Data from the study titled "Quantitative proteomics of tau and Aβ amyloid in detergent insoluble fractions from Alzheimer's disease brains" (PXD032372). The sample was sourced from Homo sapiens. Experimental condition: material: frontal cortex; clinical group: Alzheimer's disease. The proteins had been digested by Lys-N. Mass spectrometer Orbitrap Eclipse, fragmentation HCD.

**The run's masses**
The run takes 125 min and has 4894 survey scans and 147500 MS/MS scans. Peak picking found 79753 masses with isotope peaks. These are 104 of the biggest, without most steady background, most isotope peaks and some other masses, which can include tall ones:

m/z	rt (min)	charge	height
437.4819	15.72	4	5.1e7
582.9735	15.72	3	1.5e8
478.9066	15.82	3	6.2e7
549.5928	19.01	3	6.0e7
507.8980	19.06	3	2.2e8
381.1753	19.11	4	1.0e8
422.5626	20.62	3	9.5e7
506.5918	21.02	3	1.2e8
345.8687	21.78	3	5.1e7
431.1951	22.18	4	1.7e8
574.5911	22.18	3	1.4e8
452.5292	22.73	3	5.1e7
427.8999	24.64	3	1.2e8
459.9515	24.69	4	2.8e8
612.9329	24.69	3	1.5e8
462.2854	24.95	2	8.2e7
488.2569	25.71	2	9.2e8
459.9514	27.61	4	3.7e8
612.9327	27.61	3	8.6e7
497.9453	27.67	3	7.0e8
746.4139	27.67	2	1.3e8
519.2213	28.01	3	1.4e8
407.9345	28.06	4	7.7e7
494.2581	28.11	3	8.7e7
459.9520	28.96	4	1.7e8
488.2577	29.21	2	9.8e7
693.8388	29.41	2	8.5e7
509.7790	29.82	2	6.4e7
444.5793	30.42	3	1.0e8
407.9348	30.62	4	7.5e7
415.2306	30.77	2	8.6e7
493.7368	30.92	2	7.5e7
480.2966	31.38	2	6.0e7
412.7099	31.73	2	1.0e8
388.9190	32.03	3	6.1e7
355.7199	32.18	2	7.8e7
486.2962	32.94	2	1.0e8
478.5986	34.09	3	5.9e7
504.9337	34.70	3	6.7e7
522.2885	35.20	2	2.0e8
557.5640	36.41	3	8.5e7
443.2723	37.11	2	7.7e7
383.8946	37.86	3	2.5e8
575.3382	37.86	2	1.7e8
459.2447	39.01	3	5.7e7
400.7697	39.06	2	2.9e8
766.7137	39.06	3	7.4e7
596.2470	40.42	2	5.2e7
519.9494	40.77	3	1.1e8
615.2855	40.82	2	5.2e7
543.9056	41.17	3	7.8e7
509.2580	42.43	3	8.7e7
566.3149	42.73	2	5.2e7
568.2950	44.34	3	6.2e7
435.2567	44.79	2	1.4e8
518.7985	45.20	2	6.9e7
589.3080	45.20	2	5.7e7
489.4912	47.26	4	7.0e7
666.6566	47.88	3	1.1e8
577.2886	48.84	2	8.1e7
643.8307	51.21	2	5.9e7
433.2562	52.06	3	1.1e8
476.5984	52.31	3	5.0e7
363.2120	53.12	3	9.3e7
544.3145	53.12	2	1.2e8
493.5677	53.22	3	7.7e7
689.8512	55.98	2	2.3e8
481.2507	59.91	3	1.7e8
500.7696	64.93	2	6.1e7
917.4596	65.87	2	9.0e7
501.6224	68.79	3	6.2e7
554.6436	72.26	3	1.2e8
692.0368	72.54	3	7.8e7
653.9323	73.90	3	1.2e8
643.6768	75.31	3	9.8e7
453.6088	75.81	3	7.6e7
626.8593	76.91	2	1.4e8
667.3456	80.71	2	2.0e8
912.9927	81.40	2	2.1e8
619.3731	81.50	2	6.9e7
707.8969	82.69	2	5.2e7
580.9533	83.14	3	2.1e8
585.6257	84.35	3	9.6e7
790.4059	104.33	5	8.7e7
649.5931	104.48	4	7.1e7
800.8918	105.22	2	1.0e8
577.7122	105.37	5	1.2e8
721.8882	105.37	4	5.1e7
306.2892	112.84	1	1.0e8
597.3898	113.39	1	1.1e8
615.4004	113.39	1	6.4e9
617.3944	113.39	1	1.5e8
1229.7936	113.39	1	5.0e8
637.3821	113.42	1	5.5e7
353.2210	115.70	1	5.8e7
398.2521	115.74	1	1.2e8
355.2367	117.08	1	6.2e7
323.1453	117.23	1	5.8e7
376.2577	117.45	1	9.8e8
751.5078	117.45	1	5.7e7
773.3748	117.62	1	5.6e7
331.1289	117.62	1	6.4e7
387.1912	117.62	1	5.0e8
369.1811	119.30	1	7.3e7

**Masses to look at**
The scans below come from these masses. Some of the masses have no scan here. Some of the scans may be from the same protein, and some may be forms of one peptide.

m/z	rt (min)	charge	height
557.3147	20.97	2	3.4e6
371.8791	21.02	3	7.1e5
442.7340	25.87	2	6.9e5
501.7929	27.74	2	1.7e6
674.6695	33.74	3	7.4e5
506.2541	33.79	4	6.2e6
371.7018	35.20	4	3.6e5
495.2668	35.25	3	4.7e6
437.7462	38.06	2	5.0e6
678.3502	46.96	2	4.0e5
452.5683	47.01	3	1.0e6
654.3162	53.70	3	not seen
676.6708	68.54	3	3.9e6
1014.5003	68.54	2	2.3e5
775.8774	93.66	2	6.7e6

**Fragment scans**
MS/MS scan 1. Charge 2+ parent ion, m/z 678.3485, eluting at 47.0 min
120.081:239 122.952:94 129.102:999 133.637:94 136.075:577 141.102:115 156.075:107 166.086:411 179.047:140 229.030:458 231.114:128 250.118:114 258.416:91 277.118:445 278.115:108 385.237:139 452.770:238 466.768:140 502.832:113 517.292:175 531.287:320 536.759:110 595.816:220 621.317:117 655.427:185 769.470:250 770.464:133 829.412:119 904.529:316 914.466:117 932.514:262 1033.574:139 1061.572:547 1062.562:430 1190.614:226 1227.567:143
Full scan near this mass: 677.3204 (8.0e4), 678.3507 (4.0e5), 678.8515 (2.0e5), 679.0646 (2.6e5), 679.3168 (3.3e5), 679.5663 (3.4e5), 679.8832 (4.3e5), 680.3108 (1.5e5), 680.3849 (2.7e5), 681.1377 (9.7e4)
Sequences that fit: {"KSARVINYEEF": "99%"}
Fragment ions:
* 120.081 = imm. F
* 136.075 = imm. Y
* 166.086 = y1
* 250.118 = NY-28 internal
* 277.118 = y2-18
* 278.115 = NY internal
* 385.237 = b7(2+)
* 466.768 = b8(2+)
* 531.287 = b9(2+)
* 595.816 = b10(2+)
* 655.427 = b6
* 769.470 = b7
* 904.529 = a8
* 932.514 = b8
* 1033.574 = a9
* 1061.572 = b9
* 1190.614 = b10

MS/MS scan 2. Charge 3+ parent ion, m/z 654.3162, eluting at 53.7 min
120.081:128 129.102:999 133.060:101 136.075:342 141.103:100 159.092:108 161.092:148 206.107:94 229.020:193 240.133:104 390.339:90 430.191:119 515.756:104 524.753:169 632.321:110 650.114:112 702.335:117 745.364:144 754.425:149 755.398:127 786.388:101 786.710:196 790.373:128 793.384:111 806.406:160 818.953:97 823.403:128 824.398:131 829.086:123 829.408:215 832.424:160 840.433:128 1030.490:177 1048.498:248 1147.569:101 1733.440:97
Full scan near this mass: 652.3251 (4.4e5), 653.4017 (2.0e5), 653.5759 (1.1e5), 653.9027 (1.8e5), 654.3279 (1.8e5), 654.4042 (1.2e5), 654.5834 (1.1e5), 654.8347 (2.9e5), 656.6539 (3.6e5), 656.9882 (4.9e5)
Sequences that fit: no peptide assigned

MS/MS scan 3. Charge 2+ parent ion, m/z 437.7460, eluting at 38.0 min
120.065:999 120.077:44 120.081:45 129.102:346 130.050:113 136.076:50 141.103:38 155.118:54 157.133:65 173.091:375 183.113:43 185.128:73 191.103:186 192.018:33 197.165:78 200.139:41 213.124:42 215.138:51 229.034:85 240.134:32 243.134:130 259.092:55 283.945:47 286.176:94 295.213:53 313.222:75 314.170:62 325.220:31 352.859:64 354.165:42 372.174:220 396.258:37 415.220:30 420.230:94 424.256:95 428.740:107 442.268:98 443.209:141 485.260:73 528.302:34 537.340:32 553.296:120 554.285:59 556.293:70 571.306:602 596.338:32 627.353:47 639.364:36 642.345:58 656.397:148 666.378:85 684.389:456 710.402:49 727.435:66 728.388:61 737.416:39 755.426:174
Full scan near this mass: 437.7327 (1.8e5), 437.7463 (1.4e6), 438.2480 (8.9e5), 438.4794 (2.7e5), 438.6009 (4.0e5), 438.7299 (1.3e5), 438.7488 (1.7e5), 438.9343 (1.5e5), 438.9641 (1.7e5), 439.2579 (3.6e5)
Sequences that fit: {"KALEELAT": "99%"}
Fragment ions:
* 120.065 = y1
* 157.133 = AL-28 internal
* 173.091 = y2-18
* 183.113 = b2-17
* 185.128 = AL internal
* 191.103 = y2
* 200.139 = b2
* 213.124 = b4-17(2+)
* 215.138 = LE-28 internal
* 243.134 = LE internal
* 259.092 = EE internal
* 286.176 = y3-18
* 295.213 = b3-18
* 313.222 = b3
* 314.170 = ALE internal
* 354.165 = LEE-18 internal
* 372.174 = LEE internal
* 415.220 = y4-18
* 424.256 = b4-18
* 428.740 = precursor-18(2+)
* 442.268 = b4
* 443.209 = ALEE internal
* 485.260 = LEEL internal
* 553.296 = b5-18
* 554.285 = b5-17
* 571.306 = b5
* 656.397 = a6
* 666.378 = b6-18
* 684.389 = b6
* 727.435 = a7
* 737.416 = b7-18
* 755.426 = b7

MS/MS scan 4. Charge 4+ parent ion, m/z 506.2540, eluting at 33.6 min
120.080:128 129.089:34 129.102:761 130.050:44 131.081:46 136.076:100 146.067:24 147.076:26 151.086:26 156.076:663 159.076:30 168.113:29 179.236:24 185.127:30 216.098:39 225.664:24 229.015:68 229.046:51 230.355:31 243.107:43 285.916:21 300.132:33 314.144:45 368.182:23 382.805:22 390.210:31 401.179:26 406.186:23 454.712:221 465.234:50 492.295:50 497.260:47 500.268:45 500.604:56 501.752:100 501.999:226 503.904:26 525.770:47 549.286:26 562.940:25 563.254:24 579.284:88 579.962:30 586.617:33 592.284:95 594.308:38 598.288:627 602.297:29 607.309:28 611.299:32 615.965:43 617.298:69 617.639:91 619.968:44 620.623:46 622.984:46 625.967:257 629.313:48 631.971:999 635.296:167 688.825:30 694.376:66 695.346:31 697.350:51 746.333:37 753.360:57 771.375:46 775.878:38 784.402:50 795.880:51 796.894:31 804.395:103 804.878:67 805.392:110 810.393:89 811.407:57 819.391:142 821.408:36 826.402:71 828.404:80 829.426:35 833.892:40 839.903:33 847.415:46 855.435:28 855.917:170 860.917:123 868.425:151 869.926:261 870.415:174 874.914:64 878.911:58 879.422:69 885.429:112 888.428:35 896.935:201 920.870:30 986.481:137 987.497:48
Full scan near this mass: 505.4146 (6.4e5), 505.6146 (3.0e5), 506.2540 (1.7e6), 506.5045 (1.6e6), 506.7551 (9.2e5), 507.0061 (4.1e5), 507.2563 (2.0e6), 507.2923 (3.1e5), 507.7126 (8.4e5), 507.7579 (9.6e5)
Sequences that fit: {"KTGGAVDRLTDTSRYTGSH": "99%"}
Fragment ions:
* 131.081 = TG-28 internal
* 136.076 = imm. Y
* 156.076 = y1
* 159.076 = TG internal
* 216.098 = TGG internal
* 243.107 = y2
* 300.132 = y3
* 401.179 = y4
* 454.712 = y8(2+)
* 465.234 = y12(3+)
* 501.752 = precursor-18(4+)
* 501.999 = precursor-17(4+)
* 549.286 = b11-17(2+)
* 579.284 = y16(3+)
* 598.288 = y17(3+)
* 622.984 = b18(3+)
* 629.313 = b7
* 631.971 = y18(3+)
* 688.825 = y12-17(2+)
* 697.350 = y12(2+)
* 746.333 = y13-17(2+)
* 795.880 = y14-17(2+)
* 804.395 = y14(2+)
* 811.407 = b15(2+)
* 839.903 = y15(2+)
* 868.425 = y16(2+)
* 888.428 = y17-17(2+)
* 896.935 = y17(2+)

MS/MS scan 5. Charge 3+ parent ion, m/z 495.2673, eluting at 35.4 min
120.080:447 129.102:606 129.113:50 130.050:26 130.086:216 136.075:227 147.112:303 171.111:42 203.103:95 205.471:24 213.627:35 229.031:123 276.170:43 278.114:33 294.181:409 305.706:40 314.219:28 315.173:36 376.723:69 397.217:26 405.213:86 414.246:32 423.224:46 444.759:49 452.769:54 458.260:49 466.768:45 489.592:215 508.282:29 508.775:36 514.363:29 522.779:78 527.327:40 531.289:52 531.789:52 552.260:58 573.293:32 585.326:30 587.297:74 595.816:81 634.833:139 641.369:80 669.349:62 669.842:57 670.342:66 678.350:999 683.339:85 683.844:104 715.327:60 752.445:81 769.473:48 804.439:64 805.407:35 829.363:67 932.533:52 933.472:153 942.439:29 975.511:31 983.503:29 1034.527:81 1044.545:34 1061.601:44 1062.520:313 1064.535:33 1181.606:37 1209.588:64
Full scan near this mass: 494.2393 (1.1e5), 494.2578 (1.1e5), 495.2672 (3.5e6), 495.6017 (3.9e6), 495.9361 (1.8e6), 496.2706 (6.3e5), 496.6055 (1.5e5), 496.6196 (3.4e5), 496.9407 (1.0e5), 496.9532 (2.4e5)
Relative to scan 1, this peptide measures about 128.10 Da heavier. Recurring here: scan 1's b7, b8, b8(2+), b9(2+) and b10(2+). Shifted by that mass: scan 1's y1 to 294.181 (y2 here).
Sequences that fit: {"KSARVINYEEFK": "99%"}
Fragment ions:
* 120.080 = imm. F
* 129.102 = y1-18
* 129.113 = imm. R
* 130.086 = y1-17
* 136.075 = imm. Y
* 147.112 = y1
* 213.627 = b4-17(2+)
* 276.170 = y2-18
* 278.114 = NY internal
* 294.181 = y2
* 376.723 = b7-17(2+)
* 405.213 = y3-18
* 414.246 = SARV internal
* 423.224 = y3
* 458.260 = b8-17(2+)
* 466.768 = b8(2+)
* 489.592 = precursor-17(3+)
* 522.779 = b9-17(2+)
* 531.289 = b9(2+)
* 531.789 = b9(2+)+i
* 552.260 = y4
* 587.297 = b10-17(2+)
* 595.816 = b10(2+)
* 634.833 = y10(2+)
* 669.349 = b11(2+)
* 669.842 = y11-17(2+)
* 670.342 = y11-17(2+)+i
* 678.350 = y11(2+)
* 715.327 = y5
* 752.445 = b7-17
* 769.473 = b7
* 829.363 = y6
* 932.533 = b8
* 942.439 = y7
* 1044.545 = b9-17

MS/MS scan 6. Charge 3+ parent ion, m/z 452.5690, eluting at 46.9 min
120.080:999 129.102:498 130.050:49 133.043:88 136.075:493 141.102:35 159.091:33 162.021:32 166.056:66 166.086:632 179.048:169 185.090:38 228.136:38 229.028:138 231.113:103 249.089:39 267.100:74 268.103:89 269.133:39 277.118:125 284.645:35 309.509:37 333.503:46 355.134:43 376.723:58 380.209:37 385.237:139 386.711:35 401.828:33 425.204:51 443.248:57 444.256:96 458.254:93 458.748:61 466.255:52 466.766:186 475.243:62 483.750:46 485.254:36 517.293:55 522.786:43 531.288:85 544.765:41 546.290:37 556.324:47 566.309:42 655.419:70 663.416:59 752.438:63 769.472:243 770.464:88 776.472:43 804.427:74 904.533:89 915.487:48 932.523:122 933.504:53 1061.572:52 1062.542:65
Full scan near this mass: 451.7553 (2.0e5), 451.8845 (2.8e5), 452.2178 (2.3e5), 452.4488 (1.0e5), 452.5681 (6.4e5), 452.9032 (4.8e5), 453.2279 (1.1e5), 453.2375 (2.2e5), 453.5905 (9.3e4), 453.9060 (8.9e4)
The same neutral mass as scan 1, in a different charge state and at about the same time. The peaks in common include that scan's b6, b7, b7(2+), b8, b8(2+), b9, b9(2+) and y1.
Sequences that fit: {"KSARVINYEEF": "99%"}
Fragment ions:
* 120.080 = imm. F
* 136.075 = imm. Y
* 166.086 = y1
* 228.136 = IN internal
* 277.118 = y2-18
* 376.723 = b7-17(2+)
* 385.237 = b7(2+)
* 458.254 = b8-17(2+)
* 466.766 = b8(2+)
* 522.786 = b9-17(2+)
* 531.288 = b9(2+)
* 655.419 = b6
* 752.438 = b7-17
* 769.472 = b7
* 904.533 = a8
* 915.487 = b8-17
* 932.523 = b8
* 1061.572 = b9

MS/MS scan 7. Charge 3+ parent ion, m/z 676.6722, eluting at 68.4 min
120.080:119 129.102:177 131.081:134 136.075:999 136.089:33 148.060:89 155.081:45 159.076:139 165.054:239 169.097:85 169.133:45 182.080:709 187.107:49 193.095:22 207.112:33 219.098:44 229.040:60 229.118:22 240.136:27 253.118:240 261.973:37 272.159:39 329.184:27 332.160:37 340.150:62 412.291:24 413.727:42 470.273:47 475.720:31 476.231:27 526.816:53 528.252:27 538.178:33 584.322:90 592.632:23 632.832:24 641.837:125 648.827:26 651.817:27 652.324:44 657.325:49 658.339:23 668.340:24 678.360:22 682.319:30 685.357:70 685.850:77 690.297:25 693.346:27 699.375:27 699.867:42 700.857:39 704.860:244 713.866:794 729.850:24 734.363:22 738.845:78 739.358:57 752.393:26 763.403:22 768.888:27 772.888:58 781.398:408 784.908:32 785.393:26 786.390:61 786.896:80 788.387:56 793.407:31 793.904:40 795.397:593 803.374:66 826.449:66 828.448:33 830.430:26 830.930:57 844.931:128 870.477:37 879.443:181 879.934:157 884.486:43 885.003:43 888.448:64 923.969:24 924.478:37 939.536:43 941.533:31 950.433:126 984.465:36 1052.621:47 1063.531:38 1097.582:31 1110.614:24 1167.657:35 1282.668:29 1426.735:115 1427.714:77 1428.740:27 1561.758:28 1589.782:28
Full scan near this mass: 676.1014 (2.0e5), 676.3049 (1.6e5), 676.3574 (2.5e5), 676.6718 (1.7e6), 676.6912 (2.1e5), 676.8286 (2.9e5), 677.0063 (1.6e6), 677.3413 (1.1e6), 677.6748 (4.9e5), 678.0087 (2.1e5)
Sequences that fit: {"KGIAGRQDILDDSGYVSAY": "99%"}
Fragment ions:
* 131.081 = SA-28 internal
* 136.075 = imm. Y
* 159.076 = SA internal
* 169.097 = b2-17
* 182.080 = y1
* 187.107 = VS internal
* 229.118 = DI internal
* 253.118 = y2
* 340.150 = y3
* 413.727 = b8(2+)
* 470.273 = b9(2+)
* 526.816 = b10(2+)
* 584.322 = b11(2+)
* 632.832 = b12-18(2+)
* 641.837 = b12(2+)
* 685.357 = b13(2+)
* 704.860 = b14-18(2+)
* 713.866 = b14(2+)
* 786.390 = b15-18(2+)
* 786.896 = b15-17(2+)
* 795.397 = b15(2+)
* 826.449 = b8
* 844.931 = b16(2+)
* 879.443 = b17-18(2+)
* 879.934 = b17-17(2+)
* 888.448 = b17(2+)
* 923.969 = b18(2+)
* 924.478 = b18(2+)+i
* 939.536 = b9
* 1052.621 = b10
* 1167.657 = b11
* 1282.668 = b12
* 1426.735 = b14
* 1589.782 = b15

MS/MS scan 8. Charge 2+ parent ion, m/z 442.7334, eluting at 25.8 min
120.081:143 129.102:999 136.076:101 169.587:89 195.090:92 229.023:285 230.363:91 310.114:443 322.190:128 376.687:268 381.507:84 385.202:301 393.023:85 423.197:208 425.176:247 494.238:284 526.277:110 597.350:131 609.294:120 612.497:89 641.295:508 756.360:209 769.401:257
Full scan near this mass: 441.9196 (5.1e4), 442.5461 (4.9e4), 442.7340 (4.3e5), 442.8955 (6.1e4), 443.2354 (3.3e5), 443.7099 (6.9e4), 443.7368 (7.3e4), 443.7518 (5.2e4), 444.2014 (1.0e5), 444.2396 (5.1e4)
Sequences that fit: {"KFAIHGDP": "99%"}
Fragment ions:
* 120.081 = imm. F
* 310.114 = HGD internal
* 376.687 = b7-17(2+)
* 385.202 = b7(2+)
* 423.197 = IHGD internal
* 425.176 = y4
* 597.350 = b5
* 609.294 = y6
* 756.360 = y7
* 769.401 = b7

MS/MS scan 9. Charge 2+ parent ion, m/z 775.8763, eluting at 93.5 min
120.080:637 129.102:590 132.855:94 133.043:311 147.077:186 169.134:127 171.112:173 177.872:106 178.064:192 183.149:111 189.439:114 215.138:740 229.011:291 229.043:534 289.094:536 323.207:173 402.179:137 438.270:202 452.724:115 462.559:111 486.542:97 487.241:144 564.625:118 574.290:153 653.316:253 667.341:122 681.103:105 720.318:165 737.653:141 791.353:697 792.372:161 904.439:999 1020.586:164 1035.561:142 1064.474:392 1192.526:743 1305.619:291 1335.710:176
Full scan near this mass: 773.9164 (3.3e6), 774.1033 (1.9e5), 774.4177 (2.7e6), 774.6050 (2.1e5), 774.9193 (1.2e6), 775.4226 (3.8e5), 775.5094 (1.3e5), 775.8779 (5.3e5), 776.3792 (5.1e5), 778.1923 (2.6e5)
Sequences that fit: {"KEEAFDAIC[Carbamidomethyl]QLVAG": "99%"}
Fragment ions:
* 120.080 = imm. F
* 133.043 = imm. C(cam)
* 147.077 = y2
* 171.112 = VA internal
* 289.094 = C[Carbamidomethyl]Q internal
* 402.179 = IC[Carbamidomethyl]Q internal
* 452.724 = b8(2+)
* 653.316 = b11(2+)
* 720.318 = b6
* 791.353 = b7
* 904.439 = b8
* 1064.474 = b9
* 1192.526 = b10
* 1305.619 = b11

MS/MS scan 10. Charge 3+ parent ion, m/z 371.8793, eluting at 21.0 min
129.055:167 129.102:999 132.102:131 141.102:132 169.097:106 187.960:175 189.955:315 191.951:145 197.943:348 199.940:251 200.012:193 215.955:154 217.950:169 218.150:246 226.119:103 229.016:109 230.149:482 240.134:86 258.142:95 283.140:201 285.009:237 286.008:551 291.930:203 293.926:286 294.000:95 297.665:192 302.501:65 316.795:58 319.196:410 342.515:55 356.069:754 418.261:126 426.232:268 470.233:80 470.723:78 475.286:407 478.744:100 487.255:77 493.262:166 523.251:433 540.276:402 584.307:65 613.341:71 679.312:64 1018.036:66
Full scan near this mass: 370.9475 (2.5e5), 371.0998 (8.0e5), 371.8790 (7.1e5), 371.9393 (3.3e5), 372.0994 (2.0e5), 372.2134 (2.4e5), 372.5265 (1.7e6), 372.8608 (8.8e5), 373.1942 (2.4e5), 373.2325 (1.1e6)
Sequences that fit: {"KEPANVGVTKA": "99%"}
Fragment ions:
* 169.097 = b3-18(2+)
* 218.150 = y2
* 230.149 = a2
* 240.134 = b2-18
* 258.142 = b2
* 283.140 = PAN internal
* 319.196 = y3
* 418.261 = y4
* 426.232 = b4
* 475.286 = y5
* 493.262 = y10(2+)
* 523.251 = b5-17
* 540.276 = b5

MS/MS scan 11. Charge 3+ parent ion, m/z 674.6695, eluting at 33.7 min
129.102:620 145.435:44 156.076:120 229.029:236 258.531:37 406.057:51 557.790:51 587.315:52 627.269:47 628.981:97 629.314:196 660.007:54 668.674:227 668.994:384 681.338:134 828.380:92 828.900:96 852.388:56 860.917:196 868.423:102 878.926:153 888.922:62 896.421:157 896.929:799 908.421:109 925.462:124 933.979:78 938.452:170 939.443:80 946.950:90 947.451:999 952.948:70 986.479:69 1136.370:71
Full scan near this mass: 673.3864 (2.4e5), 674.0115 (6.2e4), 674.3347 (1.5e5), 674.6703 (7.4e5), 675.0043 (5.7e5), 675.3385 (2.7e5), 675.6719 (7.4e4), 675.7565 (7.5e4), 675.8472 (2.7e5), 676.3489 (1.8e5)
The same neutral mass as scan 4, at another charge and at about the same time. Recurring here: that scan's b7, y1, y16(2+) and y17(2+).
Sequences that fit: {"KTGGAVDRLTDTSRYTGSH": "90%"}
Fragment ions:
* 156.076 = y1
* 557.790 = b11(2+)
* 629.314 = b7
* 668.674 = precursor-18(3+)
* 668.994 = precursor-17(3+)
* 868.423 = y16(2+)
* 896.929 = y17(2+)
* 908.421 = y8
* 925.462 = b18-17(2+)
* 933.979 = b18(2+)
* 938.452 = y18-18(2+)
* 947.451 = y18(2+)

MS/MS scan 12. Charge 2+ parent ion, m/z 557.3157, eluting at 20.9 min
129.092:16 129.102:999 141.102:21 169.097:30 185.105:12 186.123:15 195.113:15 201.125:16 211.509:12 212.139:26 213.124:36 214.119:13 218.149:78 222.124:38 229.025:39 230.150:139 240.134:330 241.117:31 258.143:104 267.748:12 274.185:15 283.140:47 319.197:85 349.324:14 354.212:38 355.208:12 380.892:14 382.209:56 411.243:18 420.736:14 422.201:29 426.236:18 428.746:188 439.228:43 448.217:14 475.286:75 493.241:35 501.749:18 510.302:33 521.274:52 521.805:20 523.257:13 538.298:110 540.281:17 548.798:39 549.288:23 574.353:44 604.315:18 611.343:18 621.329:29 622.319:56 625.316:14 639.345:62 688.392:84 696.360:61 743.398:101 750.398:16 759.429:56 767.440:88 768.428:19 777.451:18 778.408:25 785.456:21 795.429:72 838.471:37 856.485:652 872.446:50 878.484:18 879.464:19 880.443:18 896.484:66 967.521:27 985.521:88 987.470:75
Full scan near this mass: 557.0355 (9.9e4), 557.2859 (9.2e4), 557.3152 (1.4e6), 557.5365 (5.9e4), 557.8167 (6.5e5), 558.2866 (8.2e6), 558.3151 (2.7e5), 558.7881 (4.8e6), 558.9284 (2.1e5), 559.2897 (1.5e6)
The same neutral mass as scan 10, in a different charge state and at about the same time. Recurring here: that scan's b2, b4, b5, y2, y3 and y5.
Sequences that fit: {"KEPANVGVTKA": "99%"}
Fragment ions:
* 141.102 = PA-28 internal
* 169.097 = PA internal
* 186.123 = NV-28 internal
* 201.125 = y2-17
* 214.119 = NV internal
* 218.149 = y2
* 230.150 = a2
* 240.134 = b2-18
* 241.117 = b2-17
* 258.143 = b2
* 283.140 = PAN internal
* 319.197 = y3
* 382.209 = PANV internal
* 426.236 = b4
* 428.746 = y9(2+)
* 439.228 = PANVG internal
* 475.286 = y5
* 523.257 = b5-17
* 538.298 = PANVGV internal
* 540.281 = b5
* 548.798 = precursor-17(2+)
* 574.353 = y6
* 621.329 = b6-18
* 622.319 = b6-17
* 639.345 = b6
* 688.392 = y7
* 696.360 = b7
* 759.429 = y8
* 767.440 = a8
* 778.408 = b8-17
* 795.429 = b8
* 838.471 = y9-18
* 856.485 = y9
* 878.484 = b9-18
* 879.464 = b9-17
* 896.484 = b9
* 967.521 = y10-18
* 985.521 = y10

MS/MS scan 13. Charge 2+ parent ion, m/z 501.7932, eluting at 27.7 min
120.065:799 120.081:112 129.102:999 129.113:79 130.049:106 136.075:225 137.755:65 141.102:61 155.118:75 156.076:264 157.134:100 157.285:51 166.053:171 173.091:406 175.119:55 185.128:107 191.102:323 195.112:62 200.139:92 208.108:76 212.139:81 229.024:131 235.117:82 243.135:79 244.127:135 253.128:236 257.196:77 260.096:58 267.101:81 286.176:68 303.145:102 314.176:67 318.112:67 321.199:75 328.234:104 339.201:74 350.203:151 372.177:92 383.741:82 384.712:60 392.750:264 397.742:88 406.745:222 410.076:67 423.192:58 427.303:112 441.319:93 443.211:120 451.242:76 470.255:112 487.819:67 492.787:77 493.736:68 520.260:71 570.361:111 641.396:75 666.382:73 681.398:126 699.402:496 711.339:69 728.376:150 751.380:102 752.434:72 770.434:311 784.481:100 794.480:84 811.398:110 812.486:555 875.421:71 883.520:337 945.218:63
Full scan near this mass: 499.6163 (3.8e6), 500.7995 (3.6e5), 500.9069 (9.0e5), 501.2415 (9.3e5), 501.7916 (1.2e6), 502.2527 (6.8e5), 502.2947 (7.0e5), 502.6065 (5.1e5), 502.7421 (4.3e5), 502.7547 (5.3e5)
Against scan 3, this peptide measures about 128.09 Da heavier. The peaks in common include that scan's y1 and y2. Shifted by that mass: scan 3's b2 to 328.234 (b3 here), b3 to 441.319 (b4 here), b4 to 570.361 (b5 here), b5 to 699.402 (b6 here), b6 to 812.486 (b7 here).
Sequences that fit: {"KKALEELAT": "99%"}
Fragment ions:
* 120.065 = y1
* 157.134 = AL-28 internal
* 173.091 = y2-18
* 185.128 = AL internal
* 191.102 = y2
* 200.139 = KA internal
* 243.135 = LE internal
* 257.196 = b2
* 286.176 = y3-18
* 328.234 = b3
* 350.203 = b6(2+)
* 372.177 = LEE internal
* 397.742 = b7-18(2+)
* 406.745 = b7(2+)
* 441.319 = b4
* 443.211 = ALEE internal
* 492.787 = precursor-18(2+)
* 570.361 = b5
* 681.398 = b6-18
* 699.402 = b6
* 728.376 = y7-18
* 794.480 = b7-18
* 812.486 = b7
* 883.520 = b8

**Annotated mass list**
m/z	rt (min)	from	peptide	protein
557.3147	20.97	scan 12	KEPANVGVTKA	TPPP3
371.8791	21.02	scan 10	KEPANVGVTKA	TPPP3
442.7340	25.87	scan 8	KFAIHGDP	TPPP3
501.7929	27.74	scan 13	KKALEELAT	TPPP3
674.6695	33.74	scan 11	KTGGAVDRLTDTSRYTGSH	TPPP3
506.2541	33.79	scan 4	KTGGAVDRLTDTSRYTGSH	TPPP3
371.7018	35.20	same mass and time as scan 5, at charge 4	KSARVINYEEFK	TPPP3
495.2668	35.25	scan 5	KSARVINYEEFK	TPPP3
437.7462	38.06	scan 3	KALEELAT	TPPP3
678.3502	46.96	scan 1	KSARVINYEEF	TPPP3
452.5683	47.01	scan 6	KSARVINYEEF	TPPP3
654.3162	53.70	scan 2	unknown	-
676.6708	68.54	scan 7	KGIAGRQDILDDSGYVSAY	TPPP3
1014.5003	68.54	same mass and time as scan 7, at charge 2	KGIAGRQDILDDSGYVSAY	TPPP3
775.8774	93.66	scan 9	KEEAFDAIC[Carbamidomethyl]QLVAG	TPPP3

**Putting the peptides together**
- Scans 1, 3, 4, 5, 6, 7, 8, 9, 10, 11, 12 and 13: 9 peptides of Tubulin polymerization-promoting protein family member 3 (TPPP3, Q9BW30). These scans cover residues 16-23, 65-84, 92-135 and 146-164 of its 176 residues.